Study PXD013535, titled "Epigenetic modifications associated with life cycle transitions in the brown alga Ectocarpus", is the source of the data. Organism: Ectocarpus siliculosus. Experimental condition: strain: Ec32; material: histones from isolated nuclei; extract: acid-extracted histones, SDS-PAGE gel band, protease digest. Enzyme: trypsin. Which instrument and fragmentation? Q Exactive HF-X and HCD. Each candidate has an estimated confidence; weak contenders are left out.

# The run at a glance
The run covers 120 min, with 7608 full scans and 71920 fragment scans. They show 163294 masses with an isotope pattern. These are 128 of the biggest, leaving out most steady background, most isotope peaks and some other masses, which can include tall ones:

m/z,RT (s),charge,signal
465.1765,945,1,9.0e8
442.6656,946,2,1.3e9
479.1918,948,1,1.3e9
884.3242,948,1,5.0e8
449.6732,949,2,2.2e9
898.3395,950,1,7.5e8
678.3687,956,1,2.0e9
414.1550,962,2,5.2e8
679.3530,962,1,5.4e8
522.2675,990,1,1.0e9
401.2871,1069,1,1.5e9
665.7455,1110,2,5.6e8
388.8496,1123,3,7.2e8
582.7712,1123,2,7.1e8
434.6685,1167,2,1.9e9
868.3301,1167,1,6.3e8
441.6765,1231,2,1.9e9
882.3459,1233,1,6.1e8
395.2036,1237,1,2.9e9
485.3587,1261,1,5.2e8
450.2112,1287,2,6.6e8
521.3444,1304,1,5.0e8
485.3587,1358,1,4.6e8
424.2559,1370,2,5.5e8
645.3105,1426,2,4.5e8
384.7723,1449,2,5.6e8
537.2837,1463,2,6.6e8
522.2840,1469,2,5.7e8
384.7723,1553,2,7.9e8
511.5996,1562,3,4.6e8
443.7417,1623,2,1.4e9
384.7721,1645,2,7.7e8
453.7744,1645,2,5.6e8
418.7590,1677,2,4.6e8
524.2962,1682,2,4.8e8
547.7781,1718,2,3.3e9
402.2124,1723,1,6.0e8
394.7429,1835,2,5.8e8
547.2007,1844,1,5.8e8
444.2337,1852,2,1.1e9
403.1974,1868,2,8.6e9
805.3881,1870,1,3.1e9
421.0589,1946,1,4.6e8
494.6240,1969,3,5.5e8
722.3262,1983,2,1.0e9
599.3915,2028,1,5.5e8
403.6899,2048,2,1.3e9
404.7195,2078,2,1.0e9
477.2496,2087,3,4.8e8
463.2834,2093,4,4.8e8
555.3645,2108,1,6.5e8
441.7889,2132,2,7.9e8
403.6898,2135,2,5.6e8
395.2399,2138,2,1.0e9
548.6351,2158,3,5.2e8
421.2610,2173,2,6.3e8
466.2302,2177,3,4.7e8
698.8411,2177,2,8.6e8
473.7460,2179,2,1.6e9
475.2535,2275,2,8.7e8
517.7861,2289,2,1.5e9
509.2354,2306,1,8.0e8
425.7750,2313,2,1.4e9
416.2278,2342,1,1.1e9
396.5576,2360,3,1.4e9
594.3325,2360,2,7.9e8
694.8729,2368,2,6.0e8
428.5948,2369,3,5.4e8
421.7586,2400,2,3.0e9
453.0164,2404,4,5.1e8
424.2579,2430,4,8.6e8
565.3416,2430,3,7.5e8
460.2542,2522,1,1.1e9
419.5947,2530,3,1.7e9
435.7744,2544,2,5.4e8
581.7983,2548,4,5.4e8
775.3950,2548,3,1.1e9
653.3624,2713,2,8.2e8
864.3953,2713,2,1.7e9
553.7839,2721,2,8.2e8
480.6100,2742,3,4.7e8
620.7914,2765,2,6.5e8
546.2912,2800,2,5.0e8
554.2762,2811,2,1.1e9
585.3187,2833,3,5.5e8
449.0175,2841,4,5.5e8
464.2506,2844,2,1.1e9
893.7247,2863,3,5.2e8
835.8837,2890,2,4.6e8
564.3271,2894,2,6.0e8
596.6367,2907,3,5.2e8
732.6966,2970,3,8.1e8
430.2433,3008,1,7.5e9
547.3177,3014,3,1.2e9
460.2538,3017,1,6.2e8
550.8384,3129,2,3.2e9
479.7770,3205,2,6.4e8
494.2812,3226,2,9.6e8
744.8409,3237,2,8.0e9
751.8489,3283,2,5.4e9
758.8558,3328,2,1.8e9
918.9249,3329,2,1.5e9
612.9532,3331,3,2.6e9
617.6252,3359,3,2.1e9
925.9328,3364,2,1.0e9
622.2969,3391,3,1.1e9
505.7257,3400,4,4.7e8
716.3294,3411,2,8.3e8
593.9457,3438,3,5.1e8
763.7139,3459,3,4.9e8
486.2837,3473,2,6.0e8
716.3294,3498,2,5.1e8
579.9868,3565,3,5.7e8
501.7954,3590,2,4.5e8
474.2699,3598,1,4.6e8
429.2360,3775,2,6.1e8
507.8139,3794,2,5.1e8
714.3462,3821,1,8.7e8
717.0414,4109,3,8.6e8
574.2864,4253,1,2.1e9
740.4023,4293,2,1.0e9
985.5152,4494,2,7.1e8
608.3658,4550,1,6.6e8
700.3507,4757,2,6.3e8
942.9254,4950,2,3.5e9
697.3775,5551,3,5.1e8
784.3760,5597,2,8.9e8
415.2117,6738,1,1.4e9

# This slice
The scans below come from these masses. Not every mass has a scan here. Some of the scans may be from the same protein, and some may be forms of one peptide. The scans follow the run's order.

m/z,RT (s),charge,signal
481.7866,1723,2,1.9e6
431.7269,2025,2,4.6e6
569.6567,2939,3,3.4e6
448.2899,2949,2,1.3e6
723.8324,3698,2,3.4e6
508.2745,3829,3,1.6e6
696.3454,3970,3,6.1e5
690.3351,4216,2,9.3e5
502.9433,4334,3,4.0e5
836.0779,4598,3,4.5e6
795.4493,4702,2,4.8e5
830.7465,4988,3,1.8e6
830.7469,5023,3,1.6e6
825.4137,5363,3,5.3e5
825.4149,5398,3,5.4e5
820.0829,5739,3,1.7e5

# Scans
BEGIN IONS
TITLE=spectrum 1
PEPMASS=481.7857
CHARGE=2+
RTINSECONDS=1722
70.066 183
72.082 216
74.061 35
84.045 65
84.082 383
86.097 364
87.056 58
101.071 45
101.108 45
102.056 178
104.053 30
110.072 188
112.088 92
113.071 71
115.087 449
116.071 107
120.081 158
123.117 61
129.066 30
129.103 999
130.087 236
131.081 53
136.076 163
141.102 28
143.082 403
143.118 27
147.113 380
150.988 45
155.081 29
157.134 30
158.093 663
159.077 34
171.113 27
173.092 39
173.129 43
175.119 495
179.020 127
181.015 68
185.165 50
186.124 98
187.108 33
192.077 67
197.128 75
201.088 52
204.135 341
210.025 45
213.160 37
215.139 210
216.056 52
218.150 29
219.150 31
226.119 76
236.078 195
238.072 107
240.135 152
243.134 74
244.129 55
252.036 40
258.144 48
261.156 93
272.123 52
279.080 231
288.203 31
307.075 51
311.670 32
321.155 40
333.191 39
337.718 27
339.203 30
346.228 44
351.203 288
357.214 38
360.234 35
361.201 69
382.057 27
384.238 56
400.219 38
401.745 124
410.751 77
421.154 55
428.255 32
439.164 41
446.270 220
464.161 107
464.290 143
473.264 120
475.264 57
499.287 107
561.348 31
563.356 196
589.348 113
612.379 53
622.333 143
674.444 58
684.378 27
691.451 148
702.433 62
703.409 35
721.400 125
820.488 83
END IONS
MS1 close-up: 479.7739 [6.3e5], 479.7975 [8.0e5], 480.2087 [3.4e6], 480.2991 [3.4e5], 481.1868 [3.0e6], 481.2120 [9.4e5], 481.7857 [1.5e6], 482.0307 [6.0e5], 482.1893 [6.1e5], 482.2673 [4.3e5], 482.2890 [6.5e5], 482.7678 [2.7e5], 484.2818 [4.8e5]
First choice: AAEKVIFGK
Confidence: secure, 99%
Also possible: none in contention
Protein: ATP-dependent zinc metalloprotease FtsH (ftsH, D1J722)
Fragment assignments: y1-H2O at 129.10; a2 at 115.09; b2 at 143.08; immonium K-NH3 at 84.08; y1 at 147.11; immonium L/I at 86.10; y2 at 204.14; y3 at 351.20; y1-NH3 at 130.09; y8 2+ at 446.27; immonium V at 72.08; y5 at 563.36; immonium E at 102.06; immonium F at 120.08; y6 at 691.45; y4 at 464.29; y7-H2O 2+ at 401.75; b5 at 499.29; y2-H2O at 186.12; y7 at 820.49; y7 2+ at 410.75; immonium E-H2O at 84.05; a3 at 244.13; b6 at 612.38; b3 at 272.12; immonium K at 101.11; y6 2+ at 346.23; y3-H2O at 333.19; internal-EKV at 357.21; b4 at 400.22; y2-NH3 at 187.11; internal-EKV-H2O at 339.20; y6-NH3 2+ at 337.72

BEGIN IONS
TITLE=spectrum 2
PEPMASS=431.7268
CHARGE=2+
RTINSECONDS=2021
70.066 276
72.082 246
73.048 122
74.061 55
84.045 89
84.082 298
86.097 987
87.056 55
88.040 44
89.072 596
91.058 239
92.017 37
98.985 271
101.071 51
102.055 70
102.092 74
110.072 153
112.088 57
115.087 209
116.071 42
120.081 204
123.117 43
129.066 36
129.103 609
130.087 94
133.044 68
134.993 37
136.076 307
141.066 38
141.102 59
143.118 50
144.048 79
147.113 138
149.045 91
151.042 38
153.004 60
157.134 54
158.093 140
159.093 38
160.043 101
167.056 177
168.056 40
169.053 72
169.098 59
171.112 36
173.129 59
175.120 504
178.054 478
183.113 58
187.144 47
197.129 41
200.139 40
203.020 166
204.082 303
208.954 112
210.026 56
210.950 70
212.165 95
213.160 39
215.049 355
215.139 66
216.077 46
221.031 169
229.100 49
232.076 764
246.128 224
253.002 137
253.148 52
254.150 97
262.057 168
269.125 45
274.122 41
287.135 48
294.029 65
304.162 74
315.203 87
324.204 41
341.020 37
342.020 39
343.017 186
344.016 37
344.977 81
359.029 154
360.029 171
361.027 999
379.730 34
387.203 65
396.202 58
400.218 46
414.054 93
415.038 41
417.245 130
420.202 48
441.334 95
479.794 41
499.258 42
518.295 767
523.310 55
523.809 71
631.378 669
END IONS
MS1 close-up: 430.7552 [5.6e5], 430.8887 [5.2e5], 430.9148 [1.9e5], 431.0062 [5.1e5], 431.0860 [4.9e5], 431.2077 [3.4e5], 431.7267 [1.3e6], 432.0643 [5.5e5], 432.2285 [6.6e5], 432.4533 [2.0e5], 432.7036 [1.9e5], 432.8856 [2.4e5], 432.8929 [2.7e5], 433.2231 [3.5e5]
First choice: AC(+57.02)ITLER
Confidence: secure, 99%
Also possible: none in contention
Protein: ATP-dependent zinc metalloprotease FtsH (ftsH, D1J722)
Fragment assignments: immonium L/I at 86.10; y4 at 518.30; b2 at 232.08; y5 at 631.38; y1 at 175.12; a2 at 204.08; y1-NH3 at 158.09; y3 at 417.25; immonium E-H2O at 84.05; y2 at 304.16; immonium E at 102.06; immonium C(cam) at 133.04; y6-H2O 2+ at 387.20; immonium R-NH3 at 112.09; immonium T at 74.06; y2-NH3 at 287.14; y3-NH3 at 400.22

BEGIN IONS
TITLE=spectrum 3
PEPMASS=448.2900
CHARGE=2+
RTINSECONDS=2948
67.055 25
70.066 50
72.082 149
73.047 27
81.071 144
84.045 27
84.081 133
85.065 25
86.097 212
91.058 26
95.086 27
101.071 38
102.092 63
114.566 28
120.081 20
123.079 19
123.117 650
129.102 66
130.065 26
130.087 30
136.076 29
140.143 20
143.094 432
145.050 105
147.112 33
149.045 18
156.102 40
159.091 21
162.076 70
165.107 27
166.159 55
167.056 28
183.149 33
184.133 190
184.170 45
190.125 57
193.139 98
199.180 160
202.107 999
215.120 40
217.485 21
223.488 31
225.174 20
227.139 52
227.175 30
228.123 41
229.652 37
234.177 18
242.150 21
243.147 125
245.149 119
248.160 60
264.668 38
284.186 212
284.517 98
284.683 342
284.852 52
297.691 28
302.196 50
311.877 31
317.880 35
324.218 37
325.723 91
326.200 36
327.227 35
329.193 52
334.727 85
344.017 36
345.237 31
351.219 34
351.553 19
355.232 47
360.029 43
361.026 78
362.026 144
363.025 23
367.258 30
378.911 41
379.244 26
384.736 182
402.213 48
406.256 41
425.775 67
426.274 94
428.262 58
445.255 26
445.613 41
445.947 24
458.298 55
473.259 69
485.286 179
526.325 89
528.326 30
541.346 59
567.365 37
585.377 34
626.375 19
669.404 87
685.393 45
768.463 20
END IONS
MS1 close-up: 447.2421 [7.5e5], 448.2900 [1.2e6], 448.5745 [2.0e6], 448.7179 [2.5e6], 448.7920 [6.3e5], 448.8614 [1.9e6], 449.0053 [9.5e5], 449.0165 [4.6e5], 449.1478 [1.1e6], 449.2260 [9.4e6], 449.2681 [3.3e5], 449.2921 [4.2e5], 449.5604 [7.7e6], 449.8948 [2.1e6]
First choice: LIQIVGPR
Confidence: probable, 90%
Also possible: none in contention
Protein: Small ribosomal subunit protein mS35 mitochondrial conserved domain-containing protein (Esi_0248_0022, D7FTB0)
Fragment assignments: immonium L/I at 86.10; a2 at 199.18; immonium V at 72.08; y6 at 669.40; y5 at 541.35; y4 at 428.26; y3 at 329.19; immonium P at 70.07; b3 at 355.23; immonium Q at 101.07; b2 at 227.18; immonium Q-NH3 at 84.05

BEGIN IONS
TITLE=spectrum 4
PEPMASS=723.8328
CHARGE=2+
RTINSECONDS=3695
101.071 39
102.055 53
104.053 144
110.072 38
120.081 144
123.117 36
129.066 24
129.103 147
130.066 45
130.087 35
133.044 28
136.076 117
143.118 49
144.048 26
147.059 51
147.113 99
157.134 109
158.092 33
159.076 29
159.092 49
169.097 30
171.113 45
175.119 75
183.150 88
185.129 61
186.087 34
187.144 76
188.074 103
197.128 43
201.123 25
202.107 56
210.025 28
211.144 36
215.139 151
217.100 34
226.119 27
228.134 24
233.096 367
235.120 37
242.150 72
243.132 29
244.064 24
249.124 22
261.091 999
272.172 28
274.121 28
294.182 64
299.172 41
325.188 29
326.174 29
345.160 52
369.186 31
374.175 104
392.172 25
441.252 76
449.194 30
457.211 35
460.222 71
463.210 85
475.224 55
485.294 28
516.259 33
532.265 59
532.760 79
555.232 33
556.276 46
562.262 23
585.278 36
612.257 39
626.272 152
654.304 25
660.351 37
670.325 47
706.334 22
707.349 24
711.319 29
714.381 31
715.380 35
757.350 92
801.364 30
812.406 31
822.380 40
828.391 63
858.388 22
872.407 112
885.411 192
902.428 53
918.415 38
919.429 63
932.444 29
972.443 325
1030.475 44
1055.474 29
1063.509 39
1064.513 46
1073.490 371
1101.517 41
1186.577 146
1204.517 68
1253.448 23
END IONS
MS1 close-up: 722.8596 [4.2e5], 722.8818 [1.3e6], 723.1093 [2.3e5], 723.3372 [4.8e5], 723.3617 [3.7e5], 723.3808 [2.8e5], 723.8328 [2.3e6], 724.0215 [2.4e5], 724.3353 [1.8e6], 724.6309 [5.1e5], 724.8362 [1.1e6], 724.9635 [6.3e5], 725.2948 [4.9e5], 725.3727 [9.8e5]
First choice: MEITSGASNDFFK
Confidence: secure, 99%
Also possible: none in contention
Protein: ATP-dependent zinc metalloprotease FtsH (ftsH, D1J722)
Fragment assignments: b2 at 261.09; y10 at 1073.49; a2 at 233.10; y9 at 972.44; y8 at 885.41; internal-IT at 215.14; y1-H2O at 129.10; y11 at 1186.58; immonium M at 104.05; immonium F at 120.08; b3 at 374.18; y1 at 147.11; y6 at 757.35; y3 at 441.25; internal-IT-CO at 187.14; y2 at 294.18; y7 at 828.39; b4 at 475.22; immonium E at 102.06; y5 at 670.33; y4 at 556.28; internal-IT-H2O at 197.13; internal-GA-CO at 101.07; y11-NH3 2+ at 585.28; y1-NH3 at 130.09; b4-H2O at 457.21; internal-EI at 243.13; internal-AS at 159.08; y10-H2O at 1055.47; internal-GA at 129.07

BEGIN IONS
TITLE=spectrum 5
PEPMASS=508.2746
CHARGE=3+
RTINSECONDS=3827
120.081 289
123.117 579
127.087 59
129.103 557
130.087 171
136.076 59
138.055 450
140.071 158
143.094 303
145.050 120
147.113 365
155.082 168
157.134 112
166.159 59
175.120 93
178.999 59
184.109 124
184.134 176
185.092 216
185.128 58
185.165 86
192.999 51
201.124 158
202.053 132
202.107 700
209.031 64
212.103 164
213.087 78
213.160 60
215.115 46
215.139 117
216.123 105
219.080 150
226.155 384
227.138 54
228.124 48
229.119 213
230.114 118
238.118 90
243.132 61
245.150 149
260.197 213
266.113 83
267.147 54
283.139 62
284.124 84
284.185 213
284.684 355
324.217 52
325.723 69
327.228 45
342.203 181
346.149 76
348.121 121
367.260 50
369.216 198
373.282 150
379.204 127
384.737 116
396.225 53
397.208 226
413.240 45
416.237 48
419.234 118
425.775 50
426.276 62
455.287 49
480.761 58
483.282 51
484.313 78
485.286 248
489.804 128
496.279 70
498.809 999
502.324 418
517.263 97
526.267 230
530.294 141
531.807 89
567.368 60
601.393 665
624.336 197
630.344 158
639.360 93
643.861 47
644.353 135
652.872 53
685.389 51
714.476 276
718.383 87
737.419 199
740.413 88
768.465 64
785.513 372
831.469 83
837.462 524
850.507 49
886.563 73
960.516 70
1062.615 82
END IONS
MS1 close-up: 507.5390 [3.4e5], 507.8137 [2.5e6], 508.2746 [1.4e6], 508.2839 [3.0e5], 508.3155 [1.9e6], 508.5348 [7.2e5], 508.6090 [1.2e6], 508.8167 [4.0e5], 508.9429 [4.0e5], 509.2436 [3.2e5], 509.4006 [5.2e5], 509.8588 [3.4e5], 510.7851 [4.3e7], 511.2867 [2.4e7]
First choice: AM(+15.99)ELPKPTIFFGR
Confidence: probable, 90%
Also possible: none in contention
Protein: ATP-dependent zinc metalloprotease FtsH (ftsH, D1J722)
Fragment assignments: y7 at 837.46; immonium F at 120.08; y4 at 526.27; b4-CH4SO at 397.21; b2-CH4SO at 155.08; b2 at 219.08; y11-NH3 2+ at 644.35; y3 at 379.20; b3 at 348.12; y7 2+ at 419.23; y1 at 175.12; y5 at 639.36; y9 2+ at 531.81; y6 at 740.41; b3-CH4SO at 284.12; y9 at 1062.62; y11 2+ at 652.87; y8 2+ at 483.28; y11-H2O 2+ at 643.86; y2-NH3 at 215.12

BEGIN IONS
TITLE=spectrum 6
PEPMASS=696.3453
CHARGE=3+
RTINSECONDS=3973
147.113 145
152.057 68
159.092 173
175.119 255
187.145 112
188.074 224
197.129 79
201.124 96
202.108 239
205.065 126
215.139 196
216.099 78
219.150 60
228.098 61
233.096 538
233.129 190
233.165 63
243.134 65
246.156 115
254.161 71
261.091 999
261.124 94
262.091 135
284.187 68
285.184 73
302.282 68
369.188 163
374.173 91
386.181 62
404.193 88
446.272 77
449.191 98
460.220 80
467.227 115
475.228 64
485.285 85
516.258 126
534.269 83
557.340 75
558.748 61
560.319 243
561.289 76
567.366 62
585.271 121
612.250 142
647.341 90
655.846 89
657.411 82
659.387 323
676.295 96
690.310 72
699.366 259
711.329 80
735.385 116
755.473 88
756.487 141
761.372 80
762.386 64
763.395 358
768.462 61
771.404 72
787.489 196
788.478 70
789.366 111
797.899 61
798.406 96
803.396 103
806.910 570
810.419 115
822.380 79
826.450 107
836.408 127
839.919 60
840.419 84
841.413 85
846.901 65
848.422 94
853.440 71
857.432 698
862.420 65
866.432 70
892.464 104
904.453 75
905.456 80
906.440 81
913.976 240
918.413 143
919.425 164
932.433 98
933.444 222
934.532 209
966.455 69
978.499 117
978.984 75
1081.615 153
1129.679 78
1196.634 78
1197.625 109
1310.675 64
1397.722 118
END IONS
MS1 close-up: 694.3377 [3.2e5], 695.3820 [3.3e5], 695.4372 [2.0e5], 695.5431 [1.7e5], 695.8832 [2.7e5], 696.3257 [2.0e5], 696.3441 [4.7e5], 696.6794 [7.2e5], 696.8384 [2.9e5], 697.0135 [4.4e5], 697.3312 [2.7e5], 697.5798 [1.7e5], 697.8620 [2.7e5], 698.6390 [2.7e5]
Against scan 4, the neutral mass is about 640.36 Da heavier. The peaks in common include that scan's b2, b3 and b4. Moved by the same mass: that scan's y1 to 787.49 (y7 here), y3 to 1081.62 (y9 here), y4 to 1196.63 (y10 here), y5 to 1310.68 (y11 here), y6 to 1397.72 (y12 here).
First choice: MEITSGASNDFFKVNSLAR
Confidence: secure, 99%
Also possible: none in contention
Protein: ATP-dependent zinc metalloprotease FtsH (ftsH, D1J722)
Fragment assignments: b2 at 261.09; y16 2+ at 857.43; y15 2+ at 806.91; a2 at 233.10; y14 2+ at 763.40; y6 at 659.39; y12 2+ at 699.37; y1 at 175.12; y5 at 560.32; y17 2+ at 913.98; internal-IT at 215.14; y7 at 787.49; y9 at 1081.62; y12 at 1397.72; y18 2+ at 978.50; y2 at 246.16; internal-IT-CO at 187.15; y15-NH3 2+ at 798.41; internal-SL at 201.12; y16-H2O 2+ at 848.42; b3 at 374.17; y11-NH3 2+ at 647.34; y11 2+ at 655.85; y17-NH3 2+ at 905.46; internal-IT-H2O at 197.13; internal-SGA at 216.10; y10 at 1196.63; y4 at 446.27; b7 at 690.31; internal-EI at 243.13; b4 at 475.23; y11 at 1310.68; y15-H2O 2+ at 797.90

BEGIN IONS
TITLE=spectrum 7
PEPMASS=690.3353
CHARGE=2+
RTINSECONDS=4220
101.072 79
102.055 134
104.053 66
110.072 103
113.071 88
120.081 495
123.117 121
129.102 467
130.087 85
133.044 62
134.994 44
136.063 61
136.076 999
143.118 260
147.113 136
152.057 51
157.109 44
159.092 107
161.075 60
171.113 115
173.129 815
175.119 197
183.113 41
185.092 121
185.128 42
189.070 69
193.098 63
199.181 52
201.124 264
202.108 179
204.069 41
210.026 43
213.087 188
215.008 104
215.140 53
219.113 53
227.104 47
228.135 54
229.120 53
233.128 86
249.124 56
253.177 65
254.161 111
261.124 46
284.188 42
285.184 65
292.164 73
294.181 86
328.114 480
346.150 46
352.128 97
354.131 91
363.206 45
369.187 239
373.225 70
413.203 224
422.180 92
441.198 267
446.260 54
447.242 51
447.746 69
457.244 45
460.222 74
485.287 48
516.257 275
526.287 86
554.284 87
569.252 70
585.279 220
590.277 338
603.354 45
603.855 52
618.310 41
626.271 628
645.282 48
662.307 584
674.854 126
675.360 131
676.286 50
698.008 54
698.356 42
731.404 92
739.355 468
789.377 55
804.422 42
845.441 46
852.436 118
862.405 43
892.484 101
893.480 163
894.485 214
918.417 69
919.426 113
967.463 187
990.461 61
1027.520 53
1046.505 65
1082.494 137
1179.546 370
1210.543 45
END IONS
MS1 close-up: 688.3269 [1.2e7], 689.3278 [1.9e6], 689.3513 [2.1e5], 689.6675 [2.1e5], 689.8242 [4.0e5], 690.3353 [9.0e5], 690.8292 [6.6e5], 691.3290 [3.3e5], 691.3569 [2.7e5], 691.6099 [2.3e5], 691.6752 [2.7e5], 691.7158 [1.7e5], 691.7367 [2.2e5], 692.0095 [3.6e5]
First choice: TVPDDILGFSC(+57.02)R
Confidence: secure, 99%
Also possible: none in contention
Protein: Small ribosomal subunit protein mS35 mitochondrial conserved domain-containing protein (Esi_0248_0022, D7FTB0)
Fragment assignments: a2 at 173.13; y5 at 626.27; immonium F at 120.08; internal-PDD at 328.11; y6 at 739.36; y10 at 1179.55; y10 2+ at 590.28; internal-PDDI at 441.20; b2 at 201.12; b4 at 413.20; y1 at 175.12; y8 at 967.46; y9 at 1082.49; y7 at 852.44; y3 at 422.18; internal-PDDIL at 554.28; y4 at 569.25; immonium C(cam) at 133.04; y1-H2O at 157.11; b2-H2O at 183.11

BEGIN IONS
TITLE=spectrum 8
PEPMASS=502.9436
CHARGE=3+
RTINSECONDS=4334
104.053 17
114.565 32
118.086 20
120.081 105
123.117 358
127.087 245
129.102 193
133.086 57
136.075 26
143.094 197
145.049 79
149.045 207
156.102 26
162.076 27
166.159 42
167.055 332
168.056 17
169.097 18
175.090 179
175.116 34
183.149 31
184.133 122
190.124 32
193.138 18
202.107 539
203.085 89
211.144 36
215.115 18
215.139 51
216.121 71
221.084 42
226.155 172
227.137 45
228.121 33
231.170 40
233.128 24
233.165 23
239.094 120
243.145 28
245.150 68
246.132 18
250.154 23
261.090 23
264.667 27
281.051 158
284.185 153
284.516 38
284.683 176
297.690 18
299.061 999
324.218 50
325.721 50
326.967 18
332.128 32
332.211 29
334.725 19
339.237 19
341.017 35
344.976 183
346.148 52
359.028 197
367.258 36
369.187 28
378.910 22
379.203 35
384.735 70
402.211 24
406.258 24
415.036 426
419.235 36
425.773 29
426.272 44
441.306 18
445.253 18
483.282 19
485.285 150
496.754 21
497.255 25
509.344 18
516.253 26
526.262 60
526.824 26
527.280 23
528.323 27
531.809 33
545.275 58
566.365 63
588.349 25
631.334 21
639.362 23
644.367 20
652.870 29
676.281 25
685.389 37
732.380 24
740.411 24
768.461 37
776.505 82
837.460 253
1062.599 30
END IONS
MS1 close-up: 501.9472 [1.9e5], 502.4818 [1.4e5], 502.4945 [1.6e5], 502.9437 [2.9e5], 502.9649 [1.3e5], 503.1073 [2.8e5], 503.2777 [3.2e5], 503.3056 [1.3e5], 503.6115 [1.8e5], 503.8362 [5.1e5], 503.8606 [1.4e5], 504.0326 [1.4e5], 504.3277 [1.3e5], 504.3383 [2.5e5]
Compared with scan 5, the neutral mass is about 15.99 Da lighter. Shared peaks include scan 5's y5, y6, y7, y7 2+, y8 2+, y9, y9 2+ and y11 2+. Shifted by that mass: scan 5's b2 to 203.09, b3 to 332.13.
First choice: AMELPKPTIFFGR
Confidence: probable, 90%
Also possible: none in contention
Protein: ATP-dependent zinc metalloprotease FtsH (ftsH, D1J722)
Fragment assignments: y7 at 837.46; a2 at 175.09; immonium F at 120.08; b2 at 203.09; y7 2+ at 419.24; y3 at 379.20; y1 at 175.12; y9 2+ at 531.81; b3 at 332.13; y9 at 1062.60; y11 2+ at 652.87; y10 2+ at 588.35; y6 at 740.41; y5 at 639.36; y11-NH3 2+ at 644.37; y8 2+ at 483.28; y2-NH3 at 215.12; immonium M at 104.05

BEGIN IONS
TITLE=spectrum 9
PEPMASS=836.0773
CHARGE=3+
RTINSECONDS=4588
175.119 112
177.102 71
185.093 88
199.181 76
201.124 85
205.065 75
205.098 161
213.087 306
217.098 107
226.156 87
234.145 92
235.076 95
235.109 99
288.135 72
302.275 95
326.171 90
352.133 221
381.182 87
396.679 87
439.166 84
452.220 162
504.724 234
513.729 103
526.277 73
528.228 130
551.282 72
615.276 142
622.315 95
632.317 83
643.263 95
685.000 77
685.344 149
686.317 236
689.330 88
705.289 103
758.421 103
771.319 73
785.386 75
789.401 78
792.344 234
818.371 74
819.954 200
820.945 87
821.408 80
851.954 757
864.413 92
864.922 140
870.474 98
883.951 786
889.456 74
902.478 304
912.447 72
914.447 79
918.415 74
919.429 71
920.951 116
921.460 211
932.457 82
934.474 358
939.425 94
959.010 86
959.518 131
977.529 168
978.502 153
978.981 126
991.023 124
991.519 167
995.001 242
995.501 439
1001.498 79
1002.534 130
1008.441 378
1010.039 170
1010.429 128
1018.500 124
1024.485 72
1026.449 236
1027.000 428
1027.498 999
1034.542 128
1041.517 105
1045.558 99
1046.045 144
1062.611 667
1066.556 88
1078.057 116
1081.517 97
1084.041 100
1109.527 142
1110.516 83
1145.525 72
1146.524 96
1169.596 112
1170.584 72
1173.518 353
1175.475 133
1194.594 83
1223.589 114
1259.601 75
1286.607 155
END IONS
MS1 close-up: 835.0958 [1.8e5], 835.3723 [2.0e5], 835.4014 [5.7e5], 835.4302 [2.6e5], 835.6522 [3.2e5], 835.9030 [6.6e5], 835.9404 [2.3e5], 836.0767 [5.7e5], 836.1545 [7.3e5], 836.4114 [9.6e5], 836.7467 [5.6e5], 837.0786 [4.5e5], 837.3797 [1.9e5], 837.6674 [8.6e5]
First choice: FGM(+15.99)SSLTPMAM(+31.99)ELPKPTIFFGR
Confidence: outside chance, 25%
Also possible: FGM(+15.99)SSLTPM(+31.99)AMELPKPTIFFGR, outside chance, 10%
The fragments leave the site open.
Protein: ATP-dependent zinc metalloprotease FtsH (ftsH, D1J722), if the peptide is right
Fragment assignments (best match): y15 2+ at 883.95; y9 at 1062.61; y16 2+ at 934.47; b3 at 352.13; y17 2+ M+1 at 991.52; b2 at 205.10; y18 2+ at 1034.54; y17 2+ at 991.02; y19 2+ at 1078.06; y1 at 175.12; b4 at 439.17; y4 at 526.28; b3-CH4SO at 288.14; a2 at 177.10

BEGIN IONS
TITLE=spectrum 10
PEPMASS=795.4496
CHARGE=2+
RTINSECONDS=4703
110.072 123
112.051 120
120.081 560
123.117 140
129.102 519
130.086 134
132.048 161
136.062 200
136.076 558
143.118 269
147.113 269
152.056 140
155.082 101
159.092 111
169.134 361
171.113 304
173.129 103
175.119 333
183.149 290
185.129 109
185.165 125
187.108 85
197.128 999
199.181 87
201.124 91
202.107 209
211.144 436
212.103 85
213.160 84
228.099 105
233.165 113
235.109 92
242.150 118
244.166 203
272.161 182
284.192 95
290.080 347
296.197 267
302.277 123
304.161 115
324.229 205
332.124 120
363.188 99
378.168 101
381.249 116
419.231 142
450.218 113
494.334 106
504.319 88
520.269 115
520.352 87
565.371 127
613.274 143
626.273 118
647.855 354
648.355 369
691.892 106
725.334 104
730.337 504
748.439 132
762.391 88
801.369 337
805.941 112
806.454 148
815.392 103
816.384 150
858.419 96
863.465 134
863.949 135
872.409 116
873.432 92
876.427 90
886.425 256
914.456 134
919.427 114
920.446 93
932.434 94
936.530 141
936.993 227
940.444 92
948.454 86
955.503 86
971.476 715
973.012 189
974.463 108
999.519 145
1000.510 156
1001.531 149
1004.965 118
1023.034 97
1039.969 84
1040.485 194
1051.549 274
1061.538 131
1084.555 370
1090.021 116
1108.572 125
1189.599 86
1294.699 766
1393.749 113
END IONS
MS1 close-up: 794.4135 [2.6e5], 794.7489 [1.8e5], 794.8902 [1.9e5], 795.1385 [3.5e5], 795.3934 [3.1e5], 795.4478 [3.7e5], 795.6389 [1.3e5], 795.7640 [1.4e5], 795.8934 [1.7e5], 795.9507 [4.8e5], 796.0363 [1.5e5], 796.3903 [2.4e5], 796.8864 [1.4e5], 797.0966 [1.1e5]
First choice: VPVPLLGLAPAEEER
Confidence: secure, 99%
Also possible: none in contention
Protein: Small ribosomal subunit protein mS35 mitochondrial conserved domain-containing protein (Esi_0248_0022, D7FTB0)
Fragment assignments: b2 at 197.13; y12 at 1294.70; y9 at 971.48; y6 at 730.34; y10 at 1084.56; y12 2+ M+1 at 648.36; a2 at 169.13; y12 2+ at 647.86; y7 at 801.37; y1 at 175.12; b3 at 296.20; internal-PLL at 324.23; y8 at 914.46; internal-PLLGLA at 565.37; internal-GLA at 242.15; internal-PLLG at 381.25; y2 at 304.16; internal-PLLGL at 494.33; internal-PVPLL at 520.35

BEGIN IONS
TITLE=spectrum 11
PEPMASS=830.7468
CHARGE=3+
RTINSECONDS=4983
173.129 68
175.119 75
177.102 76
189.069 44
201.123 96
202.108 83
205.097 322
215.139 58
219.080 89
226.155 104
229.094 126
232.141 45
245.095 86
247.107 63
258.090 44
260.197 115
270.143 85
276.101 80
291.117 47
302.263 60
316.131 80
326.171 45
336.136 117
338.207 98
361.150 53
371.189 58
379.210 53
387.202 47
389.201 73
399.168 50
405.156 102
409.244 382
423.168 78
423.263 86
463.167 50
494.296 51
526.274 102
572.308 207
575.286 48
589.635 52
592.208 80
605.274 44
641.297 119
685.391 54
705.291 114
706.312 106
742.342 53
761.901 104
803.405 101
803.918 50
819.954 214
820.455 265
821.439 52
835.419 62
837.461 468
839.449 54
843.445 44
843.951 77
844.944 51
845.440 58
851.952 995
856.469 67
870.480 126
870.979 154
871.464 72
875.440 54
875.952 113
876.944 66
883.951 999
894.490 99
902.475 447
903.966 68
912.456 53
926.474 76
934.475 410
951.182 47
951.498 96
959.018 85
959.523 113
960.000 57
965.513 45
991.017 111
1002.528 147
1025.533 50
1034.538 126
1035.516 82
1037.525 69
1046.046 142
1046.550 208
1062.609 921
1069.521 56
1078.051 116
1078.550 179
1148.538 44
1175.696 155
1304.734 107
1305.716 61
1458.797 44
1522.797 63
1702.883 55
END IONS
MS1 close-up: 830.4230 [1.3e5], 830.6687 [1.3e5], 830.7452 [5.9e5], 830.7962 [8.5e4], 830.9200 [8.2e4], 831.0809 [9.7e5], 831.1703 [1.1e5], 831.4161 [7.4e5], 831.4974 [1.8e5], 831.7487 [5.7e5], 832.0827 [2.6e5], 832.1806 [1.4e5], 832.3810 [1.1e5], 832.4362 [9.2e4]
Relative to scan 5, this peptide measures about 967.42 Da heavier. Shared peaks include scan 5's y1, y3, y4, y7 and y9.
First choice: FGMSSLTPM(+15.99)AM(+15.99)ELPKPTIFFGR
Confidence: secure, 99%
Also possible: none in contention
Protein: ATP-dependent zinc metalloprotease FtsH (ftsH, D1J722)
Fragment assignments: y15 2+ at 883.95; y15-CH4SO 2+ at 851.95; y9 at 1062.61; y7 at 837.46; y16-CH4SO 2+ at 902.48; y16 2+ at 934.48; b2 at 205.10; y19-CH4SO 2+ M+1 at 1046.55; y19 2+ M+1 at 1078.55; y10 at 1175.70; y18-CH4SO 2+ at 1002.53; y19-CH4SO 2+ at 1046.05; y18 2+ at 1034.54; b3 at 336.14; y19 2+ at 1078.05; internal-PM(+15.99)AM(+15.99)EL at 705.29; y17-CH4SO 2+ M+1 at 959.52; y17 2+ at 991.02; y11 at 1304.73; b7-H2O at 706.31; y13 2+ at 761.90; b4-H2O at 405.16; y4 at 526.27; y17-CH4SO 2+ at 959.02; internal-PM(+15.99)AM(+15.99)E at 592.21; internal-PM(+15.99)A at 316.13; internal-GMS at 276.10; b4 at 423.17; a2 at 177.10; y1 at 175.12; internal-SSLT at 389.20; y13 at 1522.80; y14 2+ at 835.42; y19-NH3 2+ at 1069.52; y15-NH3 2+ at 875.44; y3 at 379.21; y18-H2O 2+ at 1025.53; internal-PM(+15.99)AM(+15.99) at 463.17; y2 at 232.14; internal-GMS-H2O at 258.09; b6-H2O at 605.27

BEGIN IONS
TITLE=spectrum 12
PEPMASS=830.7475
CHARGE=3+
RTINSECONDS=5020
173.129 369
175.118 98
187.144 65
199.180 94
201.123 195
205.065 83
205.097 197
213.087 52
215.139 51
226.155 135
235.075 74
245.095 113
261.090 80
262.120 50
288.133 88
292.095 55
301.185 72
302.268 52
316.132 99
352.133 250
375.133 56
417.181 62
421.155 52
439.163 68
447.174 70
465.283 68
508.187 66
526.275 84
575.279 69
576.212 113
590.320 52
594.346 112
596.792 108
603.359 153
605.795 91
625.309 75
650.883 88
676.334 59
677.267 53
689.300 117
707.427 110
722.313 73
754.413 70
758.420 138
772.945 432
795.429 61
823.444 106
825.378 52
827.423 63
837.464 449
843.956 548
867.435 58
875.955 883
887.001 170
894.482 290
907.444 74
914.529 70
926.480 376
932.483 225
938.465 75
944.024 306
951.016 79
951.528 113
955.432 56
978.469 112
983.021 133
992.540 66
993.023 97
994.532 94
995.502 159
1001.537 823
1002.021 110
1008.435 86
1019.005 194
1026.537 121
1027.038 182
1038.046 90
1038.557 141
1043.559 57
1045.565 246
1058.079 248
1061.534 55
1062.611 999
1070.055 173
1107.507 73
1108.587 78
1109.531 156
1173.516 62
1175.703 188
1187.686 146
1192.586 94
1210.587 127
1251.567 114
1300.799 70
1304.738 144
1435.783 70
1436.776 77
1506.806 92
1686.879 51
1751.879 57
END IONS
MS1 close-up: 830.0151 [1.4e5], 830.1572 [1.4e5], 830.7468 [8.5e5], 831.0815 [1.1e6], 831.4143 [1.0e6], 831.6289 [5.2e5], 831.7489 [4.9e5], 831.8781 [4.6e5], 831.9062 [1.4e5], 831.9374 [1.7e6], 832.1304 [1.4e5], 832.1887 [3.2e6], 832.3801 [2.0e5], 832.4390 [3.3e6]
Same precursor as scan 11. A modification may sit on another residue here, which would move the fragments between the two sites. Recurring here: that scan's b2, y1, y4, y7, y9, y10 and y11.
First choice: FGM(+15.99)SSLTPM(+15.99)AMELPKPTIFFGR
Confidence: probable, 95%
Also possible: none in contention
Protein: ATP-dependent zinc metalloprotease FtsH (ftsH, D1J722)
Fragment assignments: y9 at 1062.61; y15 2+ at 875.96; y15-CH4SO 2+ at 843.96; y7 at 837.46; y16 2+ at 926.48; y16-CH4SO 2+ at 894.48; b3 at 352.13; b2 at 205.10; y10 at 1175.70; y18 2+ M+1 at 1027.04; y19 2+ at 1070.06; y11 at 1304.74; y17 2+ at 983.02; y18 2+ at 1026.54; internal-PM(+15.99)AMEL at 689.30; internal-PM(+15.99)AME at 576.21; internal-PM(+15.99)A at 316.13; y1 at 175.12; y18-CH4SO 2+ at 994.53; y13 at 1506.81; b3-CH4SO at 288.13; y4 at 526.28; y17-CH4SO 2+ at 951.02; y12 M+1 at 1436.78; b7-H2O at 722.31; y12 at 1435.78; internal-PM(+15.99)AM at 447.17; b6-CH4SO at 575.28; b4 at 439.16; b5-H2O at 508.19; y14 2+ at 827.42; internal-TPM(+15.99)A at 417.18; y14-CH4SO 2+ at 795.43; b7-CH4SO at 676.33; y15-NH3 2+ at 867.44; y19-NH3 2+ at 1061.53; internal-GM(+15.99)S at 292.10; b4-H2O at 421.16

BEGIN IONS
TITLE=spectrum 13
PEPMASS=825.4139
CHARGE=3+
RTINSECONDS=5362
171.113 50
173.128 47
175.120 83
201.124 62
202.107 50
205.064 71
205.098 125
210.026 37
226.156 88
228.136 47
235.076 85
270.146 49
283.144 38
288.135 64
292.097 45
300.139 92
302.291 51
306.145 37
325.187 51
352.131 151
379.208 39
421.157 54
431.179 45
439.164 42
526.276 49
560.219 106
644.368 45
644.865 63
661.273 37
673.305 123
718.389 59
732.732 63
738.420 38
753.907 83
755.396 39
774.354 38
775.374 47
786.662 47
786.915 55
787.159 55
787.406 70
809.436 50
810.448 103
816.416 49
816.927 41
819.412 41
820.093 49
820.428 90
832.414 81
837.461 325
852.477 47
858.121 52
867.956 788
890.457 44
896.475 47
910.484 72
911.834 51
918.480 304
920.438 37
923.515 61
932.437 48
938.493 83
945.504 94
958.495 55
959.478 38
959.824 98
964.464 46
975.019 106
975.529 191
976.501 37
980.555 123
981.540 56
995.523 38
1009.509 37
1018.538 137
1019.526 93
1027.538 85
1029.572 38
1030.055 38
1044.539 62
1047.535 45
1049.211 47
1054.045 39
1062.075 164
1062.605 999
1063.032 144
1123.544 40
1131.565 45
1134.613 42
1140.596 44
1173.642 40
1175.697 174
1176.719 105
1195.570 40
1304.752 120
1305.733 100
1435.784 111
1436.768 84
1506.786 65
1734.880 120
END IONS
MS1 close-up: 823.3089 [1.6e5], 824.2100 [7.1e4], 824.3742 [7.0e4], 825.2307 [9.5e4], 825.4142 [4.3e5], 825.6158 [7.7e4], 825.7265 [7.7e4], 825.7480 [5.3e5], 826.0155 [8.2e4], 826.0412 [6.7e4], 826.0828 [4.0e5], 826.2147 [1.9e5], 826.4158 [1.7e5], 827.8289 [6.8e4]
Against scan 11, this peptide measures about 16.00 Da lighter. Shared peaks include that scan's b2, y1, y3, y4, y7, y9, y10 and y11. Moved by the same mass, divided by the ion's charge: scan 11's y13 to 1506.79, y13 2+ to 753.91.
First choice: FGM(+15.99)SSLTPMAMELPKPTIFFGR
Confidence: secure, 99%
Also possible: none in contention
Protein: ATP-dependent zinc metalloprotease FtsH (ftsH, D1J722)
Fragment assignments: y9 at 1062.61; y15 2+ at 867.96; y7 at 837.46; y16 2+ at 918.48; y10 at 1175.70; b3 at 352.13; y18 2+ at 1018.54; b2 at 205.10; internal-PMAMEL at 673.31; y11 at 1304.75; y15 at 1734.88; y12 at 1435.78; y17 2+ at 975.02; internal-PMAME at 560.22; internal-PMA at 300.14; y7-NH3 at 820.43; internal-PK at 226.16; internal-M(+15.99)S at 235.08; y1 at 175.12; y13 2+ at 753.91; internal-GM(+15.99) at 205.06; y13 at 1506.79; b3-CH4SO at 288.14; y11-NH3 2+ M+1 at 644.87; internal-SL at 201.12; y12 2+ at 718.39; b4-H2O at 421.16; y4 at 526.28; internal-SL-CO at 173.13; internal-PMAM at 431.18; internal-GM(+15.99)S at 292.10; y11-NH3 2+ at 644.37; b4 at 439.16; prec-H2O 3+ at 819.41; y3 at 379.21

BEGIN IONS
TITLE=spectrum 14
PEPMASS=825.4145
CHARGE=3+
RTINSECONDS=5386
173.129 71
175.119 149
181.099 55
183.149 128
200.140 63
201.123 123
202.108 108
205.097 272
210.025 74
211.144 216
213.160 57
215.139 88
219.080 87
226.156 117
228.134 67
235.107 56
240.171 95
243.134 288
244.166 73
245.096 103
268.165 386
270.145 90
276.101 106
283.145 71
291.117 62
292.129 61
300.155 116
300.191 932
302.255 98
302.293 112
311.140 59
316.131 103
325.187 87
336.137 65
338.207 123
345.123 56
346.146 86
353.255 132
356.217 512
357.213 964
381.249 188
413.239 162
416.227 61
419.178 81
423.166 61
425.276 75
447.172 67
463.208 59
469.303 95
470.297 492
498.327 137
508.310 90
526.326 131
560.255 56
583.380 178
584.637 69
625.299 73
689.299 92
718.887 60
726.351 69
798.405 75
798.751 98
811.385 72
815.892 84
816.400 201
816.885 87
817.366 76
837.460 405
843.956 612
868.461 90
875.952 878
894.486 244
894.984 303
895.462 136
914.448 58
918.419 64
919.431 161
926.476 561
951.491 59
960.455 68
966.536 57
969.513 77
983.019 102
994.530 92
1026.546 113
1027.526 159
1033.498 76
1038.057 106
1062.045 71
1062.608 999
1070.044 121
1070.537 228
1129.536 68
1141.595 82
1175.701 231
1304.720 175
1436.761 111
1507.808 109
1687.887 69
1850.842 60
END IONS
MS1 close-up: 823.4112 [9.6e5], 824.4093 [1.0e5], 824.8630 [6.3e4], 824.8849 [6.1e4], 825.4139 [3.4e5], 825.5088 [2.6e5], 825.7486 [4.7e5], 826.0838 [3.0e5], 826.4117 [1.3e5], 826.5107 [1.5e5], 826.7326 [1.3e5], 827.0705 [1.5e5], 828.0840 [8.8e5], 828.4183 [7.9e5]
The same precursor as scan 13 and at about the same time. A modification may sit on another residue here, which would move the fragments between the two sites. Shared peaks include scan 13's b2, y1, y7, y9 and y10.
First choice: FGMSSLTPMAM(+15.99)ELPKPTIFFGR
Confidence: uncertain, 50%
Also possible: FGMSSLTPM(+15.99)AMELPKPTIFFGR, uncertain, 50%
The fragments leave the site open.
Protein: ATP-dependent zinc metalloprotease FtsH (ftsH, D1J722)
Fragment assignments (best match): y9 at 1062.61; y15 2+ at 875.95; y15-CH4SO 2+ at 843.96; y16 2+ at 926.48; y7 at 837.46; b2 at 205.10; y10 at 1175.70; y19 2+ M+1 at 1070.54; y1 at 175.12; y19 2+ at 1070.04; y19-CH4SO 2+ at 1038.06; internal-GMS at 276.10; y17 2+ at 983.02; internal-PMAM(+15.99)EL at 689.30; internal-PMAM(+15.99) at 447.17; b3 at 336.14; b4 at 423.17

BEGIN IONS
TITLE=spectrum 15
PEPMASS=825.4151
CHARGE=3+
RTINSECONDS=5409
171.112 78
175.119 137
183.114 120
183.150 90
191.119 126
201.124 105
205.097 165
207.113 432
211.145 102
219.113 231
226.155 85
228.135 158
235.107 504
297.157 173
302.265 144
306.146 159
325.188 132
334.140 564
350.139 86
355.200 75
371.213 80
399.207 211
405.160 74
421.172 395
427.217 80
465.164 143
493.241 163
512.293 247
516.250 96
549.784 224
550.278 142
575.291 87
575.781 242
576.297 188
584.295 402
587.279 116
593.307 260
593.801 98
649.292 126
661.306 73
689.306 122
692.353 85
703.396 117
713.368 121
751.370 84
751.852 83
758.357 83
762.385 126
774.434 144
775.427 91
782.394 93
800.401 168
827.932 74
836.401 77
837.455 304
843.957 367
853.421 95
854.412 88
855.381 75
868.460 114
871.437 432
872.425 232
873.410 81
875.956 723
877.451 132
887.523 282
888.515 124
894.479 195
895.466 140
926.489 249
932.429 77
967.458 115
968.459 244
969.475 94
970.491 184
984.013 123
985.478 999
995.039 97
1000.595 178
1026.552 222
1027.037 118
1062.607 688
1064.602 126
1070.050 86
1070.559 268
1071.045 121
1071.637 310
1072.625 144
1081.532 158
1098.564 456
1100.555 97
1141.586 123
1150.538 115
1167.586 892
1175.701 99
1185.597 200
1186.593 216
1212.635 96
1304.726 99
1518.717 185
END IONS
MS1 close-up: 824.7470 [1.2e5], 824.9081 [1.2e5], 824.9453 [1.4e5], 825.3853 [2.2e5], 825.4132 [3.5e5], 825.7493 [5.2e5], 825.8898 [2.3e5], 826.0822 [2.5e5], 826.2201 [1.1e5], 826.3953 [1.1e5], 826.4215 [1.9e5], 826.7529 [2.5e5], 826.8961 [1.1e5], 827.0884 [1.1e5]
Same precursor as scan 13. A modification may sit on another residue here, which would move the fragments between the two sites. Recurring here: scan 13's b2, y1, y7, y9, y10 and y11.
First choice: FGMSSLTPMAM(+15.99)ELPKPTIFFGR
Confidence: uncertain, 55%
Also possible: FGMSSLTPM(+15.99)AMELPKPTIFFGR, outside chance, 35%
The fragments leave the site open.
Protein: ATP-dependent zinc metalloprotease FtsH (ftsH, D1J722)
Fragment assignments (best match): y15 2+ at 875.96; y9 at 1062.61; y15-CH4SO 2+ at 843.96; y7 at 837.46; y16 2+ at 926.49; y18 2+ at 1026.55; y16-CH4SO 2+ at 894.48; b2 at 205.10; y1 at 175.12; y11 at 1304.73; y10 at 1175.70; y19 2+ at 1070.05; b4-H2O at 405.16
Apparently also in the isolation window: YGEDIAILAGDALLSK, 2+, precursor 824.94. Ions: b4 at 465.16; y7 at 703.40; y8 at 774.43; y9 at 887.52; y11 at 1071.64

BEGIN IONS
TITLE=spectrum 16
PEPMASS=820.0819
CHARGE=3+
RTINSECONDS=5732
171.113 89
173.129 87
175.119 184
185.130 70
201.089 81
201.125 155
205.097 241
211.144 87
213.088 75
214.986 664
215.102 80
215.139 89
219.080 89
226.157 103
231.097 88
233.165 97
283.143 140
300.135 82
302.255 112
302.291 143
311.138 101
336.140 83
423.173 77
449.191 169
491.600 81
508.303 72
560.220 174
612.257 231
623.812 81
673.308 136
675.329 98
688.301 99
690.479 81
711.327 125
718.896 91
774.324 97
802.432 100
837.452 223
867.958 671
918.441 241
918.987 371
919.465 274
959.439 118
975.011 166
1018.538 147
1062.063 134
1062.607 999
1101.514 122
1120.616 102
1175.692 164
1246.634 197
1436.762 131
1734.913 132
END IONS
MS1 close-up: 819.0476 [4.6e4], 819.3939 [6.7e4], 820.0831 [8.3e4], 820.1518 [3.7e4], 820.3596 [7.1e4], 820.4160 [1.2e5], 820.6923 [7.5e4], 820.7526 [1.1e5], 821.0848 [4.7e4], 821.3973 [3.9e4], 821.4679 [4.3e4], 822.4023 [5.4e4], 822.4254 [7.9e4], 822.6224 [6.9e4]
Relative to scan 13, this peptide measures about 16.00 Da lighter. Recurring here: that scan's y1, y7, y9, y10, y15, y15 2+, y17 2+ and y18 2+. Shifted by that mass: that scan's b3 to 336.14, b4 to 423.17.
First choice: FGMSSLTPMAMELPKPTIFFGR
Confidence: probable, 90%
Also possible: none in contention
Protein: ATP-dependent zinc metalloprotease FtsH (ftsH, D1J722)
Fragment assignments: y9 at 1062.61; y15 2+ at 867.96; b2 at 205.10; y7 at 837.45; y1 at 175.12; internal-PMAME at 560.22; y17 2+ at 975.01; y10 at 1175.69; y18 2+ at 1018.54; internal-PMAMEL at 673.31; y19 2+ at 1062.06; y15 at 1734.91; b3 at 336.14; internal-PMA at 300.14; b4 at 423.17

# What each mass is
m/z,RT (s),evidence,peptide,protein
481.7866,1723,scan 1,AAEKVIFGK,ftsH
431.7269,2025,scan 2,AC(+57.02)ITLER,ftsH
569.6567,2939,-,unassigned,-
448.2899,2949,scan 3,LIQIVGPR,Small ribosomal subunit protein mS35 mitochondrial conserved domain-containing protein (D7FTB0)
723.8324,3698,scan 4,MEITSGASNDFFK,ftsH
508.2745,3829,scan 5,AM(+15.99)ELPKPTIFFGR,ftsH
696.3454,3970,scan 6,MEITSGASNDFFKVNSLAR,ftsH
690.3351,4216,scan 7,TVPDDILGFSC(+57.02)R,Small ribosomal subunit protein mS35 mitochondrial conserved domain-containing protein (D7FTB0)
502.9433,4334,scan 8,AMELPKPTIFFGR,ftsH
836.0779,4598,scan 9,FGM(+15.99)SSLTPMAM(+31.99)ELPKPTIFFGR (only a guess),"ftsH, if the peptide is right"
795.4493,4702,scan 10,VPVPLLGLAPAEEER,Small ribosomal subunit protein mS35 mitochondrial conserved domain-containing protein (D7FTB0)
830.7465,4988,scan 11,FGMSSLTPM(+15.99)AM(+15.99)ELPKPTIFFGR,ftsH
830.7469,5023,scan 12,FGM(+15.99)SSLTPM(+15.99)AMELPKPTIFFGR,ftsH
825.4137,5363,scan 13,FGM(+15.99)SSLTPMAMELPKPTIFFGR,ftsH
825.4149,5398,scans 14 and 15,FGMSSLTPMAM(+15.99)ELPKPTIFFGR (site uncertain),ftsH
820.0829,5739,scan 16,FGMSSLTPMAMELPKPTIFFGR,ftsH

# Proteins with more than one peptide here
- Scans 1, 2, 4, 5, 6, 8, 11, 12, 13, 14, 15 and 16: 6 peptides of ATP-dependent zinc metalloprotease FtsH (ftsH, D1J722). These scans cover residues 515-542, 548-569 and 600-606 of its 661 residues. Scan 9 may belong here too.
- Scans 3, 7 and 10: 3 peptides of Small ribosomal subunit protein mS35 mitochondrial conserved domain-containing protein (Esi_0248_0022, D7FTB0). These scans cover residues 10-21 and 49-71 of its 137 residues.